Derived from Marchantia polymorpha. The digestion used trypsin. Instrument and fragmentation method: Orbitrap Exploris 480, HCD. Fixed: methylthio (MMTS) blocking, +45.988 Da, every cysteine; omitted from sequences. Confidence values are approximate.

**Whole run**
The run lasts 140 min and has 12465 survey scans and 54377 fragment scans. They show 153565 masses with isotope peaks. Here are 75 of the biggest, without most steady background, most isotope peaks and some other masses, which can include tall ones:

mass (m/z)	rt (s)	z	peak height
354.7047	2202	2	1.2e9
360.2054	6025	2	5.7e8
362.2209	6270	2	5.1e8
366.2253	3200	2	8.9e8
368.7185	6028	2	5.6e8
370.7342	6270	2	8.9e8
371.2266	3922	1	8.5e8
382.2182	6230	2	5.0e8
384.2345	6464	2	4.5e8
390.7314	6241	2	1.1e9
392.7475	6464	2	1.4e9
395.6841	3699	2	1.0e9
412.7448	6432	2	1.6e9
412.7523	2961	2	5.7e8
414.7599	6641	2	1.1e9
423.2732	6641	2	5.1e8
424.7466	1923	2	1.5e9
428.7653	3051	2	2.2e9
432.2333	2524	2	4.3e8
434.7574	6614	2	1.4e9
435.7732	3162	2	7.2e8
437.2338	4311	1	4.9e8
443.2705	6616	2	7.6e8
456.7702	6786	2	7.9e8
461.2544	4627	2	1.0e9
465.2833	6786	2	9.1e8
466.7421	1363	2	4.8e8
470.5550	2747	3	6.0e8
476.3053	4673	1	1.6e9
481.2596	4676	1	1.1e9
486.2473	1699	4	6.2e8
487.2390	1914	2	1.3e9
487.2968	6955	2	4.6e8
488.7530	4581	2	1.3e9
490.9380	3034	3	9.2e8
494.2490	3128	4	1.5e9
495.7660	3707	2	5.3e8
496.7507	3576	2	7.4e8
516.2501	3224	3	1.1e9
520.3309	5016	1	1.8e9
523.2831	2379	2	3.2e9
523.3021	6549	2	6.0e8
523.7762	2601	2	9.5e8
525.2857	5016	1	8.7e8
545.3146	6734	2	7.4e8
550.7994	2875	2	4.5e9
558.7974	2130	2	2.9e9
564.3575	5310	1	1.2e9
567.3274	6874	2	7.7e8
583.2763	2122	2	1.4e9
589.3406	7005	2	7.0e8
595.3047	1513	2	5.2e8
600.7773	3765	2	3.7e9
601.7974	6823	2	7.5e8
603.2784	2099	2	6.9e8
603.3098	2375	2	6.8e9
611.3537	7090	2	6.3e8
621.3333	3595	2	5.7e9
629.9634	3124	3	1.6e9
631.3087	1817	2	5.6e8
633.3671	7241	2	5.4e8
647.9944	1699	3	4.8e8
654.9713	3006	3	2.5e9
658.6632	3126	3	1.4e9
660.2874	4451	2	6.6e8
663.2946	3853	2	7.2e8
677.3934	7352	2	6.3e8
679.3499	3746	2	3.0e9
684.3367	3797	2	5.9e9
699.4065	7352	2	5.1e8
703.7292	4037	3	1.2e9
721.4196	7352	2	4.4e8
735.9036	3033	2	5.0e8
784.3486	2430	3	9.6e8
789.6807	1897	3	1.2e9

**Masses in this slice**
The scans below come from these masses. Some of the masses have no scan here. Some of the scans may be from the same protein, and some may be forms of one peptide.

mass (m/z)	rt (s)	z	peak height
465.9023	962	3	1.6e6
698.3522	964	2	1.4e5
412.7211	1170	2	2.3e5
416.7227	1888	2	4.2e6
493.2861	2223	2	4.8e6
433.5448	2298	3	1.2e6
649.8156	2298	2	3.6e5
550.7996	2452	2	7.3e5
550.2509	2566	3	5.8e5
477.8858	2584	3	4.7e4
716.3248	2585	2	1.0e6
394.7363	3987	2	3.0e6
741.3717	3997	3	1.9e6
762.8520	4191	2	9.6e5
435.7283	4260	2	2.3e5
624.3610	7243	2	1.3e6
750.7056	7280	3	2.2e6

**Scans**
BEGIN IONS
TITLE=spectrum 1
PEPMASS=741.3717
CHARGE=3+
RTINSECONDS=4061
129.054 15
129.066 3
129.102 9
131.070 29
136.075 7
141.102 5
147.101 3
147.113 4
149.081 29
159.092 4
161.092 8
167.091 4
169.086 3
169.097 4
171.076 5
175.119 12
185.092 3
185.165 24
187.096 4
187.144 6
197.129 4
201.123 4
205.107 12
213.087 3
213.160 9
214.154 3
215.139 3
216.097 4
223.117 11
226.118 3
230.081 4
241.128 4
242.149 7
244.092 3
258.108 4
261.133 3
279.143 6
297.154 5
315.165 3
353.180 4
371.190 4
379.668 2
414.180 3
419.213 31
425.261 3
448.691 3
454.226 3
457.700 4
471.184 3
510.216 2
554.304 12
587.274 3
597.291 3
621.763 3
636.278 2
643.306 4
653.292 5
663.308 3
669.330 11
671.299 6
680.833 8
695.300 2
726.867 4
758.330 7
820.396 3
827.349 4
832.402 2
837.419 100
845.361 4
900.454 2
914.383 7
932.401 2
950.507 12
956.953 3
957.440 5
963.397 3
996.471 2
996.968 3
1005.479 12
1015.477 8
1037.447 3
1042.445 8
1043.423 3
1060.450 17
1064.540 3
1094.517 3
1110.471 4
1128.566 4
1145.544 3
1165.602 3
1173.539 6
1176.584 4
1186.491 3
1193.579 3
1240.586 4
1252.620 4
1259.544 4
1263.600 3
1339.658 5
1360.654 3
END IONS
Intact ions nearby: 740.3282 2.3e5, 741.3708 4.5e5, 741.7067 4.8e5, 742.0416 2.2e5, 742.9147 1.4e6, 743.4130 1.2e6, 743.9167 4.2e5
Peak annotations: 175.119 = y1+ +R | 425.261 = y3+ +IH | 554.304 = y4+ +E | 669.330 = y5+ +D | 837.419 = y7+ +PA | 419.213 = y7++ | 950.507 = y8+ +L | 1165.602 = y10+ +SQ | 1252.620 = y11+ +S | 1339.658 = y12+ +S | 956.953 = y18++ | 1005.479 = y19++ +P | 213.160 = b2+ +VI | 820.396 = y7-NH3+ | 996.471 = y19-H2O++ | 996.968 = y19-NH3++ | 185.165 = a2+ | 471.184 = PN(+0.98)GNS internal | 663.308 = PADEIH internal
Peptide call: VIPN(+0.98)GNSSLSSSQLPADEIHR - 80%; or VIPNGN(+0.98)SSLSSSQLPADEIHR - 15%
Protein: PLAC8 family protein (Mp_5g18280, A0AAF6BJP2)

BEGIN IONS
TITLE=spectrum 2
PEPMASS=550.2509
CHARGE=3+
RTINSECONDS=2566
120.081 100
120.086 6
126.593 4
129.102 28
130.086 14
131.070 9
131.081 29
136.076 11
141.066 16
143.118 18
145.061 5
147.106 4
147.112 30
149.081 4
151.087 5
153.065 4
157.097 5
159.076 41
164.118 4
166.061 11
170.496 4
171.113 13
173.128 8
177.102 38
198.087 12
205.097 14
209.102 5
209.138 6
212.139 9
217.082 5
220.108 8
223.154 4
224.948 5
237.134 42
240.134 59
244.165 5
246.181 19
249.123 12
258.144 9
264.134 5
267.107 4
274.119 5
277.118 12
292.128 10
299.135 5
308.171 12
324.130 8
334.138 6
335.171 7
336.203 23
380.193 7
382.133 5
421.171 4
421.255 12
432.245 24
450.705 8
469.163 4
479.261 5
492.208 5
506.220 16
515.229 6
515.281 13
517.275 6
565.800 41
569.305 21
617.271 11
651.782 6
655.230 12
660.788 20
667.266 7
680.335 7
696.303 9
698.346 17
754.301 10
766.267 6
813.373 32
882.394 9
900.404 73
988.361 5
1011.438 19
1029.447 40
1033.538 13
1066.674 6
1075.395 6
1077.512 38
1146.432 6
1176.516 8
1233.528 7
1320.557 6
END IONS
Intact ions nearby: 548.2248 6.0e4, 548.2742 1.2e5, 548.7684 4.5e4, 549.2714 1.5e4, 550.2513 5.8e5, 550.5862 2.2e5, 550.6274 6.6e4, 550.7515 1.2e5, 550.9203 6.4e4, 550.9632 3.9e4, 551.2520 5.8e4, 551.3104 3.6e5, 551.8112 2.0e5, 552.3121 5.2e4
Peak annotations: 147.112 = y1+ +K | 246.181 = y2+ +V | 432.245 = y4+ +GE | 569.305 = y5+ +H | 698.346 = y6+ +E | 813.373 = y7+ +N(+0.98) | 900.404 = y8+ +S | 450.705 = y8++ | 1029.447 = y9+ +E | 515.229 = y9++ | 1176.516 = y10+ +F | 1233.528 = y11+ +G | 617.271 = y11++ | 1320.557 = y12+ +S | 660.788 = y12++ | 696.303 = y13++ +A | 159.076 = b2+ +GT | 258.144 = b3+ +V | 129.102 = y1-H2O+ | 130.086 = y1-NH3+ | 680.335 = y6-H2O+ | 882.394 = y8-H2O+ | 1011.438 = y9-H2O+ | 506.220 = y9-H2O++ | 651.782 = y12-H2O++ | 141.066 = b2-H2O+ | 240.134 = b3-H2O+ | 131.081 = a2+ | 143.118 = VA-CO internal | 145.061 = SG internal | 171.113 = VA internal | 177.102 = GF-CO internal | 205.097 = GF internal | 217.082 = ES internal | 249.123 = FE-CO internal | 267.107 = EH internal | 274.119 = SGF-H2O internal | 277.118 = FE internal | 292.128 = SGF internal | 324.130 = EHG internal | 334.138 = GFE internal | 382.133 = N(+0.98)EH internal | 421.171 = SGFE internal | 120.081 = immonium F
Peptide call: GTVASGFESN(+0.98)EHGEVK - 99%
Protein: monodehydroascorbate reductase (NADH) (Mp_1g17590, A0AAF6AR94)

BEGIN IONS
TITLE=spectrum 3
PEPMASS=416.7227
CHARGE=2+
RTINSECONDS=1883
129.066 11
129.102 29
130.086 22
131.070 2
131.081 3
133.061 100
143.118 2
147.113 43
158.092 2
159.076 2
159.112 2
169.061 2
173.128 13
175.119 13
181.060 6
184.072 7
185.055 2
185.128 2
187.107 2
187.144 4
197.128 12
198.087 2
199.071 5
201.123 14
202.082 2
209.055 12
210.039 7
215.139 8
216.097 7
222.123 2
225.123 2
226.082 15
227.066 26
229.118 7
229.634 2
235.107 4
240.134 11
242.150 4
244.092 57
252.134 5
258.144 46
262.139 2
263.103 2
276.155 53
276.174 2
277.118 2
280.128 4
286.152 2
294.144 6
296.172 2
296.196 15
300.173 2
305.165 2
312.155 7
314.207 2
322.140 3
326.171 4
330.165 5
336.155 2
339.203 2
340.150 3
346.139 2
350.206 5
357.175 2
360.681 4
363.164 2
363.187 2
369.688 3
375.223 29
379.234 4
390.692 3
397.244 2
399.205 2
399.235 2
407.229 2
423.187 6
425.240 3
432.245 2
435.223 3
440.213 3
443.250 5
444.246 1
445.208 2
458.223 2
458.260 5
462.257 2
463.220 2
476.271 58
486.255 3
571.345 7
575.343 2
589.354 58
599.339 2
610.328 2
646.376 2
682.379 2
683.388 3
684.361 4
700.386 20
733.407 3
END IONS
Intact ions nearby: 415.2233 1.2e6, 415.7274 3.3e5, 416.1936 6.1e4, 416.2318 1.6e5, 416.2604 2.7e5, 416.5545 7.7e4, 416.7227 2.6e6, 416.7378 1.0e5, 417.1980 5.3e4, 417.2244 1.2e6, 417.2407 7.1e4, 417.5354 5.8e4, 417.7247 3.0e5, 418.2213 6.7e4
Peak annotations: 147.113 = y1+ +K | 276.155 = y2+ +E | 375.223 = y3+ +V | 476.271 = y4+ +T | 589.354 = y5+ +L | 244.092 = b2+ +DQ | 357.175 = b3+ +L | 458.223 = b4+ +T | 129.102 = y1-H2O+ | 130.086 = y1-NH3+ | 258.144 = y2-H2O+ | 458.260 = y4-H2O+ | 229.634 = y4-H2O++ | 571.345 = y5-H2O+ | 700.386 = y6-NH3+ | 350.206 = y6-H2O++ | 226.082 = b2-H2O+ | 227.066 = b2-NH3+ | 340.150 = b3-NH3+ | 440.213 = b4-H2O+ | 216.097 = a2+ | 173.128 = TV-CO internal | 187.144 = LT-CO internal | 197.128 = LT-H2O internal | 201.123 = TV internal | 215.139 = LT internal | 229.118 = VE internal | 242.150 = QL internal | 296.196 = LTV-H2O internal | 312.155 = TVE-H2O internal | 314.207 = LTV internal | 330.165 = TVE internal | 443.250 = LTVE internal
Peptide call: DQLTVEK - 99%
Protein: monodehydroascorbate reductase (NADH) (Mp_1g17590, A0AAF6AR94)

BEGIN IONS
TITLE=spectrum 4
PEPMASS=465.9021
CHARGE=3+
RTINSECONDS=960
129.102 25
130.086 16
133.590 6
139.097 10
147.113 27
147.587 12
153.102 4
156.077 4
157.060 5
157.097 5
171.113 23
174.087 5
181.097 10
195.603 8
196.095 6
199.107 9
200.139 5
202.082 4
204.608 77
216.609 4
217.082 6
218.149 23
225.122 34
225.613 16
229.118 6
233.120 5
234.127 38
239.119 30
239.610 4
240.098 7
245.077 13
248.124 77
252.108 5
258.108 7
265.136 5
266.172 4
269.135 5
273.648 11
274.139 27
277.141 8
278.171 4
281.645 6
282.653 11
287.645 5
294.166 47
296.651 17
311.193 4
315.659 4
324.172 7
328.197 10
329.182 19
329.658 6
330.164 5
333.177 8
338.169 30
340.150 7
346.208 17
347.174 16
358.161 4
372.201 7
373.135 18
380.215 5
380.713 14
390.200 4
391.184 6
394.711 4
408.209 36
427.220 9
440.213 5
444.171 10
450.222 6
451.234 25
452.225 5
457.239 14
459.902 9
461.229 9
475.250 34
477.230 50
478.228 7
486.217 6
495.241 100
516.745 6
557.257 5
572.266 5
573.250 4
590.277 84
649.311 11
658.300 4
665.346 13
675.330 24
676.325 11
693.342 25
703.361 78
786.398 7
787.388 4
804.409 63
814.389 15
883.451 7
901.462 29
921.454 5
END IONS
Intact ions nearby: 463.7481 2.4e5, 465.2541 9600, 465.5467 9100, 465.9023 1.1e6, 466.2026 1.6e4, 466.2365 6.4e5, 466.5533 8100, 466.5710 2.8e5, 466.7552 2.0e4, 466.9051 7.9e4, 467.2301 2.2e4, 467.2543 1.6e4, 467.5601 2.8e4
Peak annotations: 147.113 = y1+ +K | 218.149 = y2+ +A | 346.208 = y3+ +Q | 475.250 = y4+ +E | 590.277 = y5+ +D | 703.361 = y6+ +L | 804.409 = y7+ +T | 901.462 = y8+ +P | 451.234 = y8++ | 294.166 = b2+ +RH | 147.587 = b2++ | 408.209 = b3+ +N | 204.608 = b3++ | 495.241 = b4+ +S | 248.124 = b4++ | 296.651 = b5++ +P | 693.342 = b6+ +T | 347.174 = b6++ | 921.454 = b8+ +LD | 461.229 = b8++ | 129.102 = y1-H2O+ | 130.086 = y1-NH3+ | 200.139 = y2-H2O+ | 328.197 = y3-H2O+ | 329.182 = y3-NH3+ | 457.239 = y4-H2O+ | 572.266 = y5-H2O+ | 573.250 = y5-NH3+ | 786.398 = y7-H2O+ | 787.388 = y7-NH3+ | 883.451 = y8-H2O+ | 277.141 = b2-NH3+ | 390.200 = b3-H2O+ | 391.184 = b3-NH3+ | 195.603 = b3-H2O++ | 196.095 = b3-NH3++ | 477.230 = b4-H2O+ | 239.119 = b4-H2O++ | 239.610 = b4-NH3++ | 287.645 = b5-H2O++ | 675.330 = b6-H2O+ | 338.169 = b6-H2O++ | 394.711 = b7-H2O++ | 452.225 = b8-H2O++ | 516.745 = b9-H2O++ | 266.172 = a2+ | 380.215 = a3+ | 665.346 = a6+ | 459.902 = prec-H2O+++ | 171.113 = PT-CO internal | 174.087 = NS-CO internal | 181.097 = PT-H2O internal | 199.107 = PT internal | 202.082 = NS internal | 217.082 = DE-CO internal | 229.118 = LD internal | 240.098 = EQ-H2O internal | 245.077 = DE internal | 252.108 = HN internal | 258.108 = EQ internal | 330.164 = TLD internal | 340.150 = LDE-H2O internal | 358.161 = LDE internal | 373.135 = DEQ internal | 427.220 = PTLD internal | 444.171 = DEQA internal | 486.217 = LDEQ internal
Peptide call: RHNSPTLDEQAK - 99%
Protein: Glycine cleavage system P protein (AXG93_1062s1130, A0A176W5Y8)

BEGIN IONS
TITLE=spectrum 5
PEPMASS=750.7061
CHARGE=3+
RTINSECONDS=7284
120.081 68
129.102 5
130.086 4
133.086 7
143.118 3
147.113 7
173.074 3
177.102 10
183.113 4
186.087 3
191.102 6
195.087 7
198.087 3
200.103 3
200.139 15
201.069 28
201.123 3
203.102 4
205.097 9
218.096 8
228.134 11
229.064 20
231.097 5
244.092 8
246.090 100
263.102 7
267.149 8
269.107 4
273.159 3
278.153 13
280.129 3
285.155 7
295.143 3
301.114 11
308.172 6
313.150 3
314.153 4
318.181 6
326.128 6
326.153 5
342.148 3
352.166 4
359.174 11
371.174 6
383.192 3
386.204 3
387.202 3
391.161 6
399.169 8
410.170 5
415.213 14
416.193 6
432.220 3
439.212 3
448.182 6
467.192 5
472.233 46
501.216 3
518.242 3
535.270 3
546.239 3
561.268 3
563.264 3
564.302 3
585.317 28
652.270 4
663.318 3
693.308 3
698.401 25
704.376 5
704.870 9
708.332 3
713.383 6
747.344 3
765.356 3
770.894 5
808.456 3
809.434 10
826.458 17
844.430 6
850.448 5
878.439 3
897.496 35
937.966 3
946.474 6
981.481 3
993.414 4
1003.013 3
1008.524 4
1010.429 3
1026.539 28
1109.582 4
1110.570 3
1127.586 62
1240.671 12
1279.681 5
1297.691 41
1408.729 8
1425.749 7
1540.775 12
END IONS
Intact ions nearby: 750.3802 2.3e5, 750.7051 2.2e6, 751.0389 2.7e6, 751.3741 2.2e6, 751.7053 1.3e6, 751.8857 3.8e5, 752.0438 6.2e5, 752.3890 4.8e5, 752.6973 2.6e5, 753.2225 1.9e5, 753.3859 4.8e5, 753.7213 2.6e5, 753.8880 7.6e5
Peak annotations: 147.113 = y1+ +K | 278.153 = y2+ +M | 415.213 = y3+ +H | 472.233 = y4+ +G | 585.317 = y5+ +L | 698.401 = y6+ +L | 826.458 = y7+ +Q | 897.496 = y8+ +A | 1026.539 = y9+ +E | 1127.586 = y10+ +T | 564.302 = y10++ | 1240.671 = y11+ +L | 1297.691 = y12+ +G | 1425.749 = y13+ +Q | 713.383 = y13++ | 1540.775 = y14+ +D | 770.894 = y14++ | 844.430 = y15++ +F | 946.474 = y17++ +GF | 1003.013 = y18++ +L | 246.090 = b2+ +MN | 359.174 = b3+ +L | 416.193 = b4+ +G | 563.264 = b5+ +F | 129.102 = y1-H2O+ | 130.086 = y1-NH3+ | 809.434 = y7-NH3+ | 1008.524 = y9-H2O+ | 1109.582 = y10-H2O+ | 1279.681 = y12-H2O+ | 1408.729 = y13-NH3+ | 704.376 = y13-H2O++ | 704.870 = y13-NH3++ | 937.966 = y17-NH3++ | 229.064 = b2-NH3+ | 342.148 = b3-NH3+ | 399.169 = b4-NH3+ | 546.239 = b5-NH3+ | 693.308 = b6-NH3+ | 993.414 = b9-NH3+ | 218.096 = a2+ | 535.270 = a5+ | 177.102 = GF-CO internal | 186.087 = QG internal | 195.087 = GH internal | 200.103 = AQ internal | 200.139 = NL-CO internal | 203.102 = TE-CO internal | 205.097 = GF internal | 228.134 = NL internal | 231.097 = TE internal | 244.092 = DQ internal | 263.102 = FD internal | 267.149 = FF-CO internal | 269.107 = HM internal | 285.155 = NLG internal | 295.143 = FF internal | 301.114 = DQG internal | 308.172 = LGH internal | 318.181 = LGF internal | 326.128 = GHM internal | 352.166 = GFF internal | 391.161 = FDQ internal | 410.170 = FFD internal | 439.212 = LGHM internal | 448.182 = FDQG internal | 467.192 = GFFD internal | 120.081 = immonium F
Peptide call: MNLGFFDQGLTEAQLLGHMK - 99%
Protein: Glycine cleavage system P protein (AXG93_1062s1130, A0A176W5Y8)

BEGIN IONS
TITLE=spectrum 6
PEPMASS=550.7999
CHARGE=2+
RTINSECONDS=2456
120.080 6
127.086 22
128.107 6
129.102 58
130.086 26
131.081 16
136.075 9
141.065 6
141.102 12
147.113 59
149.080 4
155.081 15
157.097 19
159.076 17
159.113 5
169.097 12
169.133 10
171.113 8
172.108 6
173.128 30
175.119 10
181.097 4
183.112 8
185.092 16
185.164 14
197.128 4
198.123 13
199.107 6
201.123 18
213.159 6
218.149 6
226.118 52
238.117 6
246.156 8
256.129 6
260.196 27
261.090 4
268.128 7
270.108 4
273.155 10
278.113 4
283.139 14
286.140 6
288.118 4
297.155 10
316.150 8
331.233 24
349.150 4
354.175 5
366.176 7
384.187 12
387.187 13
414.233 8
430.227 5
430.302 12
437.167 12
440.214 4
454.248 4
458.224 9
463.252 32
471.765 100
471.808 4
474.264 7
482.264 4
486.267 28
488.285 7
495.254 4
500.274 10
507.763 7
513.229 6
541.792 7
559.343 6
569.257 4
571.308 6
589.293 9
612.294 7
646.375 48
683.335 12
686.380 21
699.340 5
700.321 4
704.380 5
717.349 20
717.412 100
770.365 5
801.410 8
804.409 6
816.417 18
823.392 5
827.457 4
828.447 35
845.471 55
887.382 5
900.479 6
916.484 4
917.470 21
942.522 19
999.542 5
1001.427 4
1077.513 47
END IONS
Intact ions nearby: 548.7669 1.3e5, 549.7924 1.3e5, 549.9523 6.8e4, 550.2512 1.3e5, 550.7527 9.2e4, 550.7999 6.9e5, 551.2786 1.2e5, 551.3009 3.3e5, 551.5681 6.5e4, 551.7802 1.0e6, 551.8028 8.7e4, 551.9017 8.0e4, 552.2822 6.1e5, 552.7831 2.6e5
Peak annotations: 147.113 = y1+ +K | 260.196 = y2+ +L | 331.233 = y3+ +A | 430.302 = y4+ +V | 559.343 = y5+ +E | 646.375 = y6+ +S | 717.412 = y7+ +A | 845.471 = y8+ +Q | 942.522 = y9+ +P | 471.765 = y9++ | 999.542 = y10+ +G | 500.274 = y10++ | 159.076 = b2+ +TG | 256.129 = b3+ +P | 384.187 = b4+ +Q | 770.365 = b8+ | 129.102 = y1-H2O+ | 130.086 = y1-NH3+ | 827.457 = y8-H2O+ | 828.447 = y8-NH3+ | 414.233 = y8-H2O++ | 463.252 = y9-NH3++ | 141.065 = b2-H2O+ | 238.117 = b3-H2O+ | 366.176 = b4-H2O+ | 823.392 = b9-H2O+ | 131.081 = a2+ | 541.792 = prec-H2O++ | 127.086 = GP-CO internal | 155.081 = GP internal | 171.113 = VA internal | 198.123 = PQ-CO internal | 226.118 = PQ internal | 270.108 = ASE-H2O internal | 283.139 = GPQ internal | 288.118 = ASE internal | 297.155 = PQA internal | 316.150 = SEV internal | 354.175 = GPQA internal | 387.187 = ASEV internal | 513.229 = PQASE internal | 612.294 = PQASEV internal
Peptide call: TGPQASEVALK - 99%
Protein: non-specific serine/threonine protein kinase (AXG93_4697s1000, A0A176VNG9)

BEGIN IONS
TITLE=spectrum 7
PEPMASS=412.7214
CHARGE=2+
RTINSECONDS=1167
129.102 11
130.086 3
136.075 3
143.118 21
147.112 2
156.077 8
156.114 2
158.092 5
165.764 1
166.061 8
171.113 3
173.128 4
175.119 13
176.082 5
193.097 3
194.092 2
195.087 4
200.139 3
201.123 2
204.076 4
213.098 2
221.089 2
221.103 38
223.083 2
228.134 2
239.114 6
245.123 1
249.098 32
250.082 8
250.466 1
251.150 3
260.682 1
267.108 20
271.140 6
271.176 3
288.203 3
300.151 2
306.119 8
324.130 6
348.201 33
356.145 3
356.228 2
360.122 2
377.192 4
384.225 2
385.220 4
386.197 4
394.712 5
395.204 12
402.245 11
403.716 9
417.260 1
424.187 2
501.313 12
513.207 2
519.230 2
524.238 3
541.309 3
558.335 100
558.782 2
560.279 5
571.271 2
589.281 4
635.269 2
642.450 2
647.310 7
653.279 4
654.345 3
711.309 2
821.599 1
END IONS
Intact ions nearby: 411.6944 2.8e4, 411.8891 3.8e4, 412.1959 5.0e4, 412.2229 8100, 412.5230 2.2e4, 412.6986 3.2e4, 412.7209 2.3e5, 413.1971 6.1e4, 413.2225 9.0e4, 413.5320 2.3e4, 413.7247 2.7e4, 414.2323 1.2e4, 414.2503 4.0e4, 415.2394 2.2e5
Peak annotations: 175.119 = y1+ +R | 288.203 = y2+ +L | 402.245 = y3+ +N | 501.313 = y4+ +V | 558.335 = y5+ +G | 348.201 = y6++ +H | 267.108 = b2+ +EH | 324.130 = b3+ +G | 158.092 = y1-NH3+ | 271.176 = y2-NH3+ | 385.220 = y3-NH3+ | 541.309 = y5-NH3+ | 249.098 = b2-H2O+ | 306.119 = b3-H2O+ | 519.230 = b5-H2O+ | 239.114 = a2+ | 403.716 = prec-H2O++ | 195.087 = HG internal | 200.139 = NL-CO internal | 228.134 = NL internal | 271.140 = GVN internal | 384.225 = GVNL internal
Peptide call: EHGVNLR - 99%
Protein: Glycine cleavage system P protein (AXG93_1062s1130, A0A176W5Y8)

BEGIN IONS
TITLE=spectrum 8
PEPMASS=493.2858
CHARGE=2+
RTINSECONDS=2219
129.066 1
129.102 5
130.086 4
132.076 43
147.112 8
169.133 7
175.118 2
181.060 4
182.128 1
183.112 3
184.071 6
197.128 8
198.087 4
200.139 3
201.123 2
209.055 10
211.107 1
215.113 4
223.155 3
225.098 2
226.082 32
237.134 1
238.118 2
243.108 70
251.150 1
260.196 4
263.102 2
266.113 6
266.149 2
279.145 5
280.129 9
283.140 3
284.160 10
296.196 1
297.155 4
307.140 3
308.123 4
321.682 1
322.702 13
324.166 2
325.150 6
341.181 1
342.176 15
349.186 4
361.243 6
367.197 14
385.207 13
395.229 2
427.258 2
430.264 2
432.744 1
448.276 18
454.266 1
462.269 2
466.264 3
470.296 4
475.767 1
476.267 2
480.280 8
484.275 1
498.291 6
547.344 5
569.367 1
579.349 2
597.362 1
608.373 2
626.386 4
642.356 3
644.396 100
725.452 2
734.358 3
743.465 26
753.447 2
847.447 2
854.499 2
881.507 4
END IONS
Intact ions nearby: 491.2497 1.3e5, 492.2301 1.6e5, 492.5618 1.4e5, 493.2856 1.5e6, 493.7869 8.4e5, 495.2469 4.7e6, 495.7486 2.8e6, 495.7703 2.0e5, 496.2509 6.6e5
Peak annotations: 147.112 = y1+ +K | 260.196 = y2+ +I | 361.243 = y3+ +T | 448.276 = y4+ +S | 547.344 = y5+ +V | 644.396 = y6+ +P | 322.702 = y6++ | 743.465 = y7+ +V | 243.108 = b2+ +NQ | 342.176 = b3+ +V | 129.102 = y1-H2O+ | 130.086 = y1-NH3+ | 430.264 = y4-H2O+ | 626.386 = y6-H2O+ | 725.452 = y7-H2O+ | 854.499 = y8-NH3+ | 427.258 = y8-H2O++ | 225.098 = b2-H2O+ | 226.082 = b2-NH3+ | 324.166 = b3-H2O+ | 325.150 = b3-NH3+ | 215.113 = a2+ | 169.133 = VP-CO internal | 197.128 = VP internal | 266.149 = PVS-H2O internal | 284.160 = PVS internal | 296.196 = VPV internal | 385.207 = PVST internal | 498.291 = PVSTI internal
Peptide call: NQVPVSTIK - 99%
Protein: monodehydroascorbate reductase (NADH) (Mp_1g17590, A0AAF6AR94)

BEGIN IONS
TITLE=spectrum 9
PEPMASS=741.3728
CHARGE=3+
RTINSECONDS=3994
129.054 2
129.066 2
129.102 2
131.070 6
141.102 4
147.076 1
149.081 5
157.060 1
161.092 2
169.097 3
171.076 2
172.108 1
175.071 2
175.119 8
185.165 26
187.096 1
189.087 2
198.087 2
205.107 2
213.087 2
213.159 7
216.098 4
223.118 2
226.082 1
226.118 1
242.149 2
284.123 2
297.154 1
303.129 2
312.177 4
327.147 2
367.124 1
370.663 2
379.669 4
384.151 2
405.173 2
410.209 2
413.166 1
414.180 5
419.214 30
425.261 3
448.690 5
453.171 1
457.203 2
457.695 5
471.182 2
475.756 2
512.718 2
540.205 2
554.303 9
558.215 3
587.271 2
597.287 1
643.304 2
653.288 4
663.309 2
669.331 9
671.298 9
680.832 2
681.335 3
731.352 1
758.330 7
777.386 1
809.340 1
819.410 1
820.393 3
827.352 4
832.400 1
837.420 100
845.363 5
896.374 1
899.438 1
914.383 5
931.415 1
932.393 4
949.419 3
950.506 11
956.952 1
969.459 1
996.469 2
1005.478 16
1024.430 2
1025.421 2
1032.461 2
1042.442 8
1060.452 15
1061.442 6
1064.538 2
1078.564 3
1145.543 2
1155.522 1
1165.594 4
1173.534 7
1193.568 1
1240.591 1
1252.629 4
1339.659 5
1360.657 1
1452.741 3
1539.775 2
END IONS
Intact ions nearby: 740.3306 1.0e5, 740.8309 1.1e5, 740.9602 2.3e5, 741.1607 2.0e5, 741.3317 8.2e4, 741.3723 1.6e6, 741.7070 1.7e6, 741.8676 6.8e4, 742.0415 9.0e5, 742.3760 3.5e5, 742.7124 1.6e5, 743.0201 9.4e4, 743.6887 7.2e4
Peak annotations: 175.119 = y1+ +R | 312.177 = y2+ +H | 425.261 = y3+ +I | 554.303 = y4+ +E | 669.331 = y5+ +D | 837.420 = y7+ +PA | 419.214 = y7++ | 950.506 = y8+ +L | 475.756 = y8++ | 1078.564 = y9+ +Q | 1165.594 = y10+ +S | 1252.629 = y11+ +S | 1339.659 = y12+ +S | 1452.741 = y13+ +L | 1539.775 = y14+ +S | 899.438 = y17++ +GNS | 956.952 = y18++ +N(+0.98) | 1005.478 = y19++ +P | 213.159 = b2+ +VI | 819.410 = y7-H2O+ | 820.393 = y7-NH3+ | 410.209 = y7-H2O++ | 996.469 = y19-H2O++ | 185.165 = a2+ | 141.102 = PA-CO internal | 147.076 = SS-CO internal | 157.060 = SS-H2O internal | 169.097 = PA internal | 175.071 = SS internal | 198.087 = SQ-H2O internal | 213.087 = PN(+0.98) internal | 216.098 = SQ internal | 242.149 = QL internal | 284.123 = PAD internal | 303.129 = SSQ internal | 384.151 = PN(+0.98)GN internal | 413.166 = PADE internal | 471.182 = PN(+0.98)GNS internal | 558.215 = PN(+0.98)GNSS internal | 663.309 = PADEIH internal
Peptide call: VIPN(+0.98)GNSSLSSSQLPADEIHR - 90%
Protein: PLAC8 family protein (Mp_5g18280, A0AAF6BJP2)

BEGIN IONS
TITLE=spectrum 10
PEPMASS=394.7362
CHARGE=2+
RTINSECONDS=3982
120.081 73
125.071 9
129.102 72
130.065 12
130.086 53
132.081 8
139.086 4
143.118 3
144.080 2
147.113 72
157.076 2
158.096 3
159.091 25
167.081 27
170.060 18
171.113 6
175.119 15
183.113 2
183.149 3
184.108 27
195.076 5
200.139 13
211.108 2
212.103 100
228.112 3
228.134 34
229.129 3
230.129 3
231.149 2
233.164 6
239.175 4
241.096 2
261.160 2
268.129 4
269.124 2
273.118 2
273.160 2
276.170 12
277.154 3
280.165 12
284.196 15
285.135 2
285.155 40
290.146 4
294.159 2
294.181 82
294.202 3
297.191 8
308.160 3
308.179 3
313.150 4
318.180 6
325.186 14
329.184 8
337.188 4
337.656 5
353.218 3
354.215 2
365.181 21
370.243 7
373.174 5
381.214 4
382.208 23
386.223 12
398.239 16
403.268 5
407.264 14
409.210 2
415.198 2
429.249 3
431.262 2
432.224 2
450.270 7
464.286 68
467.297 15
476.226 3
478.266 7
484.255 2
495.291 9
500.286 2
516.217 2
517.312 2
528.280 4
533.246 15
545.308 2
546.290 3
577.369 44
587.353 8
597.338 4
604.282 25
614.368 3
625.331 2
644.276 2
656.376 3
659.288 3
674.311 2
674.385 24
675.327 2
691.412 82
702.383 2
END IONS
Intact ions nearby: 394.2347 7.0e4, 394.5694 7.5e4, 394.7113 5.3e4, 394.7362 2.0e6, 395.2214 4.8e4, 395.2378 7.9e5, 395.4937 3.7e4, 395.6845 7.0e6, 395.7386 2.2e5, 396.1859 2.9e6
Peak annotations: 147.113 = y1+ +K | 294.181 = y2+ +F | 407.264 = y3+ +L | 464.286 = y4+ +G | 577.369 = y5+ +I | 691.412 = y6+ +N | 212.103 = b2+ +PN | 325.186 = b3+ +I | 382.208 = b4+ +G | 495.291 = b5+ +L | 129.102 = y1-H2O+ | 130.086 = y1-NH3+ | 276.170 = y2-H2O+ | 277.154 = y2-NH3+ | 674.385 = y6-NH3+ | 195.076 = b2-NH3+ | 308.160 = b3-NH3+ | 365.181 = b4-NH3+ | 478.266 = b5-NH3+ | 625.331 = b6-NH3+ | 184.108 = a2+ | 297.191 = a3+ | 354.215 = a4+ | 467.297 = a5+ | 386.223 = prec-NH3++ | 143.118 = IG-CO internal | 171.113 = IG internal | 200.139 = NI-CO internal | 228.134 = NI internal | 233.164 = LF-CO internal | 261.160 = LF internal | 284.196 = IGL internal | 285.155 = NIG internal | 318.180 = GLF internal | 398.239 = NIGL internal | 431.262 = IGLF internal | 120.081 = immonium F
Peptide call: PNIGLFK - 99%
Protein: monodehydroascorbate reductase (NADH) (Mp_1g17590, A0AAF6AR94)

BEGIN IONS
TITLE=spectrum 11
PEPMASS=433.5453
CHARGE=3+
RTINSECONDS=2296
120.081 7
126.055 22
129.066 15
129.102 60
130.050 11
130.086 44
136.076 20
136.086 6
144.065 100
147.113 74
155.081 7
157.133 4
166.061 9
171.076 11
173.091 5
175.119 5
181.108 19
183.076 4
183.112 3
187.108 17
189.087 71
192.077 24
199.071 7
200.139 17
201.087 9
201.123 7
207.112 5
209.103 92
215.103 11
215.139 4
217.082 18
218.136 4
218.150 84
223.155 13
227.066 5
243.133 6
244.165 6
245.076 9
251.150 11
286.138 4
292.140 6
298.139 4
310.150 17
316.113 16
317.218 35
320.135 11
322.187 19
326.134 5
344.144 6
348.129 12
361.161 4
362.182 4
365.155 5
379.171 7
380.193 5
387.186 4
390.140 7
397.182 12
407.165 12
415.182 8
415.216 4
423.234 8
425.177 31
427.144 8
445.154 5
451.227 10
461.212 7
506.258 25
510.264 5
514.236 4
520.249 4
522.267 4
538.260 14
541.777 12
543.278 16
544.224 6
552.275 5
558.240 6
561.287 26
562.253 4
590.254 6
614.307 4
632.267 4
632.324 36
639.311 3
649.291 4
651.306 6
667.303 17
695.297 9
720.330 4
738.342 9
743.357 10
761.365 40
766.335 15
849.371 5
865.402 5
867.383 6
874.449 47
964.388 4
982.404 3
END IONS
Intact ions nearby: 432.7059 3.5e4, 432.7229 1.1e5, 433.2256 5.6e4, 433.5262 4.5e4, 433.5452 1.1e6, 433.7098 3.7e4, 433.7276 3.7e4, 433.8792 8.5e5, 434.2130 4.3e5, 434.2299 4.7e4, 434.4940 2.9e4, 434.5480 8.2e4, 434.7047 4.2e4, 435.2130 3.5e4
Peak annotations: 147.113 = y1+ +K | 218.150 = y2+ +A | 317.218 = y3+ +V | 561.287 = y5+ +ED | 632.324 = y6+ +A | 761.365 = y7+ +E | 874.449 = y8+ +I | 506.258 = y9++ +H | 541.777 = y10++ +A | 217.082 = b2+ +DT | 425.177 = b4+ +AH | 538.260 = b5+ +I | 667.303 = b6+ +E | 738.342 = b7+ +A | 867.383 = b8+ +E | 982.404 = b9+ +D | 129.102 = y1-H2O+ | 130.086 = y1-NH3+ | 200.139 = y2-H2O+ | 201.123 = y2-NH3+ | 415.216 = y4-NH3+ | 543.278 = y5-H2O+ | 743.357 = y7-H2O+ | 199.071 = b2-H2O+ | 407.165 = b4-H2O+ | 520.249 = b5-H2O+ | 649.291 = b6-H2O+ | 720.330 = b7-H2O+ | 849.371 = b8-H2O+ | 189.087 = a2+ | 397.182 = a4+ | 510.264 = a5+ | 639.311 = a6+ | 155.081 = TA-H2O internal | 173.091 = TA internal | 181.108 = AH-CO internal | 183.076 = EA-H2O internal | 187.108 = DV-CO internal | 201.087 = EA internal | 209.103 = AH internal | 215.103 = DV internal | 215.139 = IE-CO internal | 223.155 = HI-CO internal | 227.066 = ED-H2O internal | 243.133 = IE internal | 245.076 = ED internal | 251.150 = HI internal | 286.138 = DVA internal | 292.140 = TAH-H2O internal | 310.150 = TAH internal | 316.113 = AED internal | 322.187 = AHI internal | 326.134 = EDV-H2O internal | 344.144 = EDV internal | 362.182 = HIE-H2O internal | 380.193 = HIE internal | 415.182 = AEDV internal | 423.234 = TAHI internal | 445.154 = EAED internal | 451.227 = AHIE internal
Peptide call: DTAHIEAEDVAK - 99%
Protein: Glycine cleavage system P protein (AXG93_1062s1130, A0A176W5Y8)

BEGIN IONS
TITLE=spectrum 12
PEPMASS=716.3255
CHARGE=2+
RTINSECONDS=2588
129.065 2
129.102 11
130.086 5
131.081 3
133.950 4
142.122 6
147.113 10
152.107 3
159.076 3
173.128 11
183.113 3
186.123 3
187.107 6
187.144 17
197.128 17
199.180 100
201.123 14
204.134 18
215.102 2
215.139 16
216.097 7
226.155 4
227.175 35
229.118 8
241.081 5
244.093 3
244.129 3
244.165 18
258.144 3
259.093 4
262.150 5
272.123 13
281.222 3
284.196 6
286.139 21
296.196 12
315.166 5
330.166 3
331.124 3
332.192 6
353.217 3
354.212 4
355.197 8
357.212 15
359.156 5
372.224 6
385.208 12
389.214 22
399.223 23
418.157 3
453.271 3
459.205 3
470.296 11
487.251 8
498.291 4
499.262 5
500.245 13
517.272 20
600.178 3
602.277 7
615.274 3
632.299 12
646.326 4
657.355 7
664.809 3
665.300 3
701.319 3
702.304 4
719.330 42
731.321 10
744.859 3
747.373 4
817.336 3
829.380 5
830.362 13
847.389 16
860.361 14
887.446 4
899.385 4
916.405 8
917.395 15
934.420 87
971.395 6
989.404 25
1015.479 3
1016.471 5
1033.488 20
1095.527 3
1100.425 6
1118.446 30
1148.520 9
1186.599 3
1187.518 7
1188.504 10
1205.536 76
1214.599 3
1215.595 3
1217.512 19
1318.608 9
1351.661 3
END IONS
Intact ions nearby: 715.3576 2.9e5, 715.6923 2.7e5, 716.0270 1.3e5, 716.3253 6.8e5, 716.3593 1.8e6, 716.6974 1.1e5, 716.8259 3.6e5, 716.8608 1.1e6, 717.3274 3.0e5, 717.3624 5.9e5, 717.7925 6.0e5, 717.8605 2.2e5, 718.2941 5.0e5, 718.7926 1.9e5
Peak annotations: 147.113 = y1+ +K | 244.165 = y2+ +P | 372.224 = y3+ +Q | 487.251 = y4+ +D | 602.277 = y5+ +D | 731.321 = y6+ +E | 860.361 = y7+ +E | 989.404 = y8+ +E | 1118.446 = y9+ +E | 1217.512 = y10+ +V | 215.139 = b2+ +LT | 129.102 = y1-H2O+ | 130.086 = y1-NH3+ | 226.155 = y2-H2O+ | 354.212 = y3-H2O+ | 355.197 = y3-NH3+ | 971.395 = y8-H2O+ | 197.128 = b2-H2O+ | 296.196 = b3-H2O+ | 187.144 = a2+ | 330.166 = TVE internal | 459.205 = TVEE internal
Peptide call: LTVEEEEDDQPK - 99%
Protein: non-specific serine/threonine protein kinase (AXG93_4697s1000, A0A176VNG9)
Further peaks fit a co-eluting peptide: LLGDVSQSDQGQGK, 2+, precursor 716.36. Ions: 204.134 = y2+ | 227.175 = b2+ | 284.196 = b3+ | 332.192 = y3+ | 389.214 = y4+ | 399.223 = b4+ | 498.291 = b5+ | 517.272 = y5+ | 632.299 = y6+ | 719.330 = y7+ | 847.389 = y8+ | 934.420 = y9+ | 1033.488 = y10+ | 1148.520 = y11+ | 1205.536 = y12+

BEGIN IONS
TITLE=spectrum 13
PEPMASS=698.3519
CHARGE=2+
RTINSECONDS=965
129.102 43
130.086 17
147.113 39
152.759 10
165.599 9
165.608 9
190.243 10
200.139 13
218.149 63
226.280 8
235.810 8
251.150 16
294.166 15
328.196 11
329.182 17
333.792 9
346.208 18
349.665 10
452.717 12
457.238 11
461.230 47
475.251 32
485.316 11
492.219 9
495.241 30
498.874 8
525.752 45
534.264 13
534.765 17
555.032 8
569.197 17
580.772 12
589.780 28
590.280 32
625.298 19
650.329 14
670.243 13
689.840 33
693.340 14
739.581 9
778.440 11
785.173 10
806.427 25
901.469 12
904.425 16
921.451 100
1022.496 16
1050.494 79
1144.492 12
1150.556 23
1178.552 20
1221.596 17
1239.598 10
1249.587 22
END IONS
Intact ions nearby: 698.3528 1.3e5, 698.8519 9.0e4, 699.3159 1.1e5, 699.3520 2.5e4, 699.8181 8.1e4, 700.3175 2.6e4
Same neutral mass as scan 4, at another charge and at about the same time. The peaks in common include scan 4's b8+, b8++, y1+, y2+, y3+, y4+, y5+ and y8+.
Peak annotations: 147.113 = y1+ +K | 218.149 = y2+ +A | 346.208 = y3+ +Q | 475.251 = y4+ +E | 590.280 = y5+ +D | 901.469 = y8+ +PTL | 1239.598 = y11+ +HNS | 294.166 = b2+ +RH | 495.241 = b4+ +NS | 693.340 = b6+ +PT | 806.427 = b7+ +L | 921.451 = b8+ +D | 461.230 = b8++ | 1050.494 = b9+ +E | 525.752 = b9++ | 1178.552 = b10+ +Q | 589.780 = b10++ | 1249.587 = b11+ +A | 625.298 = b11++ | 129.102 = y1-H2O+ | 130.086 = y1-NH3+ | 200.139 = y2-H2O+ | 328.196 = y3-H2O+ | 329.182 = y3-NH3+ | 457.238 = y4-H2O+ | 1221.596 = y11-H2O+ | 904.425 = b8-NH3+ | 452.717 = b8-NH3++ | 580.772 = b10-H2O++ | 1022.496 = a9+ | 1150.556 = a10+ | 689.840 = prec-NH3++
Peptide call: RHNSPTLDEQAK - 99%
Protein: Glycine cleavage system P protein (AXG93_1062s1130, A0A176W5Y8)

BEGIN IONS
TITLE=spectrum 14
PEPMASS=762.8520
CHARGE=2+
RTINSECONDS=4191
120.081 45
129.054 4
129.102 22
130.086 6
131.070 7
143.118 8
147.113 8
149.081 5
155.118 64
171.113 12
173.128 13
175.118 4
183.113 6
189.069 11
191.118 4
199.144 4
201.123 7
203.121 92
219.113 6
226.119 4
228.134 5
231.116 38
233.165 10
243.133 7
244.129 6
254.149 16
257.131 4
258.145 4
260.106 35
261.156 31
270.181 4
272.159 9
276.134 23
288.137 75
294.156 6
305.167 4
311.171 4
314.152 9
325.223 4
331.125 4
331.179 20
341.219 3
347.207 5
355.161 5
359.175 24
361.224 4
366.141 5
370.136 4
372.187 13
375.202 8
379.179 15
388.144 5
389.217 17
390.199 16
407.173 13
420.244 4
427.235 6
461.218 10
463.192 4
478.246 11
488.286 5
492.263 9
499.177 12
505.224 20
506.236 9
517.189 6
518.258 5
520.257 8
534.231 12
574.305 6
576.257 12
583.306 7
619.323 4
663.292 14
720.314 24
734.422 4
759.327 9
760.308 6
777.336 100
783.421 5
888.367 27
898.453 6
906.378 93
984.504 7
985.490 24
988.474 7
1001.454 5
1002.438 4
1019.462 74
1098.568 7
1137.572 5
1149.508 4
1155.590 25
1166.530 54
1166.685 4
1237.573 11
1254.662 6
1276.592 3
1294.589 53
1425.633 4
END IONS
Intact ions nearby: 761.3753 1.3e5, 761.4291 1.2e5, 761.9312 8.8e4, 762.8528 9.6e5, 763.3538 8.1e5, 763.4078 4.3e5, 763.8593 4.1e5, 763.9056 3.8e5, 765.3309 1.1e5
Peak annotations: 147.113 = y1+ +K | 261.156 = y2+ +N | 390.199 = y3+ +E | 505.224 = y4+ +D | 576.257 = y5+ +A | 663.292 = y6+ +S | 720.314 = y7+ +G | 777.336 = y8+ +G | 906.378 = y9+ +E | 1019.462 = y10+ +L | 1166.530 = y11+ +F | 1237.573 = y12+ +A | 1294.589 = y13+ +G | 1425.633 = y14+ +M | 231.116 = b2+ +VM | 288.137 = b3+ +G | 359.175 = b4+ +A | 619.323 = b6+ +FL | 129.102 = y1-H2O+ | 130.086 = y1-NH3+ | 244.129 = y2-NH3+ | 372.187 = y3-H2O+ | 759.327 = y8-H2O+ | 760.308 = y8-NH3+ | 888.367 = y9-H2O+ | 1001.454 = y10-H2O+ | 1002.438 = y10-NH3+ | 1149.508 = y11-NH3+ | 203.121 = a2+ | 331.179 = a4+ | 189.069 = MG internal | 191.118 = AF-CO internal | 219.113 = AF internal | 243.133 = LE internal | 260.106 = MGA internal | 276.134 = GAF internal | 331.125 = EGGS internal | 389.217 = GAFL internal | 407.173 = MGAF internal | 120.081 = immonium F
Peptide call: VMGAFLEGGSADENK - 99%
Protein: monodehydroascorbate reductase (NADH) (Mp_1g17590, A0AAF6AR94)
Further peaks fit a co-eluting peptide: VATVGLSDTVYTATK, 2+, precursor 763.41. Ions: 171.113 = b2+ | 272.159 = b3+ | 420.244 = y4+ | 583.306 = y5+ | 783.421 = y7+ | 898.453 = y8+ | 1098.568 = y10+ | 1155.590 = y11+ | 1254.662 = y12+

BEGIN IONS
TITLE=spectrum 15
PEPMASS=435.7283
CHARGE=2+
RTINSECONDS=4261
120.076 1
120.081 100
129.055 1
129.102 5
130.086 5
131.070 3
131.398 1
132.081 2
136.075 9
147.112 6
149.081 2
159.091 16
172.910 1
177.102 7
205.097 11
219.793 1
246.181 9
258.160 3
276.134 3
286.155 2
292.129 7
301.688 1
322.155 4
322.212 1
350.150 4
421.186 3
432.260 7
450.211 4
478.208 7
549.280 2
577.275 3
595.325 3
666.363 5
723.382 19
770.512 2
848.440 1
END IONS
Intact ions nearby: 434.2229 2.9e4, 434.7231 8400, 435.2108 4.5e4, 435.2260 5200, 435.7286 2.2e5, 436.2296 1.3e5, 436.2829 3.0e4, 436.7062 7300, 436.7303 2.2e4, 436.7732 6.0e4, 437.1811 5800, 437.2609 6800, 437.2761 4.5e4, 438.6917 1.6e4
Peak annotations: 147.112 = y1+ +K | 246.181 = y2+ +V | 432.260 = y3+ +W | 595.325 = y4+ +Y | 666.363 = y5+ +A | 723.382 = y6+ +G | 205.097 = b2+ +FG | 276.134 = b3+ +A | 129.102 = y1-H2O+ | 130.086 = y1-NH3+ | 421.186 = b4-H2O+ | 177.102 = a2+ | 258.160 = WV-CO internal | 286.155 = WV internal | 292.129 = GAY internal | 322.155 = YW-CO internal | 350.150 = YW internal | 478.208 = GAYW internal | 120.081 = immonium F | 136.075 = immonium Y | 159.091 = immonium W
Peptide call: FGAYWVK - 99%
Protein: monodehydroascorbate reductase (NADH) (Mp_1g17590, A0AAF6AR94)

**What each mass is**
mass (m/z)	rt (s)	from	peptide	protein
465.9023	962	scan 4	RHNSPTLDEQAK	Glycine cleavage system P protein (A0A176W5Y8)
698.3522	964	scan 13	RHNSPTLDEQAK	Glycine cleavage system P protein (A0A176W5Y8)
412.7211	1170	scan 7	EHGVNLR	Glycine cleavage system P protein (A0A176W5Y8)
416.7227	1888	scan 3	DQLTVEK	monodehydroascorbate reductase (NADH) (A0AAF6AR94)
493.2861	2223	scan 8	NQVPVSTIK	monodehydroascorbate reductase (NADH) (A0AAF6AR94)
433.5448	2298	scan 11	DTAHIEAEDVAK	Glycine cleavage system P protein (A0A176W5Y8)
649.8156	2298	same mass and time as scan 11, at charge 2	DTAHIEAEDVAK	Glycine cleavage system P protein (A0A176W5Y8)
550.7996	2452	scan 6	TGPQASEVALK	non-specific serine/threonine protein kinase (A0A176VNG9)
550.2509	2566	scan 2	GTVASGFESN(+0.98)EHGEVK	monodehydroascorbate reductase (NADH) (A0AAF6AR94)
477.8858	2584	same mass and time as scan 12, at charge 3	LTVEEEEDDQPK	non-specific serine/threonine protein kinase (A0A176VNG9)
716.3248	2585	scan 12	LTVEEEEDDQPK	non-specific serine/threonine protein kinase (A0A176VNG9)
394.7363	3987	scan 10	PNIGLFK	monodehydroascorbate reductase (NADH) (A0AAF6AR94)
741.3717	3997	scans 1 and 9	VIPN(+0.98)GNSSLSSSQLPADEIHR	PLAC8 family protein (A0AAF6BJP2)
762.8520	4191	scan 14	VMGAFLEGGSADENK	monodehydroascorbate reductase (NADH) (A0AAF6AR94)
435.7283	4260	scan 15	FGAYWVK	monodehydroascorbate reductase (NADH) (A0AAF6AR94)
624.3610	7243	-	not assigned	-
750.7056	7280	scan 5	MNLGFFDQGLTEAQLLGHMK	Glycine cleavage system P protein (A0A176W5Y8)

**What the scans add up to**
- Scans 2, 3, 8, 10, 14 and 15: 6 peptides of monodehydroascorbate reductase (NADH) (Mp_1g17590, A0AAF6AR94). These scans cover residues 225-240, 263-276, 381-387, 391-405 and 413-421 of its 426 residues.
- Scans 4, 5, 7, 11 and 13: 4 peptides of Glycine cleavage system P protein (AXG93_1062s1130, A0A176W5Y8). These scans cover residues 86-97, 124-143, 481-487 and 901-912 of its 1043 residues.
- Scans 6 and 12: 2 peptides of non-specific serine/threonine protein kinase (AXG93_4697s1000, A0A176VNG9). These scans cover residues 244-254 and 519-530 of its 795 residues.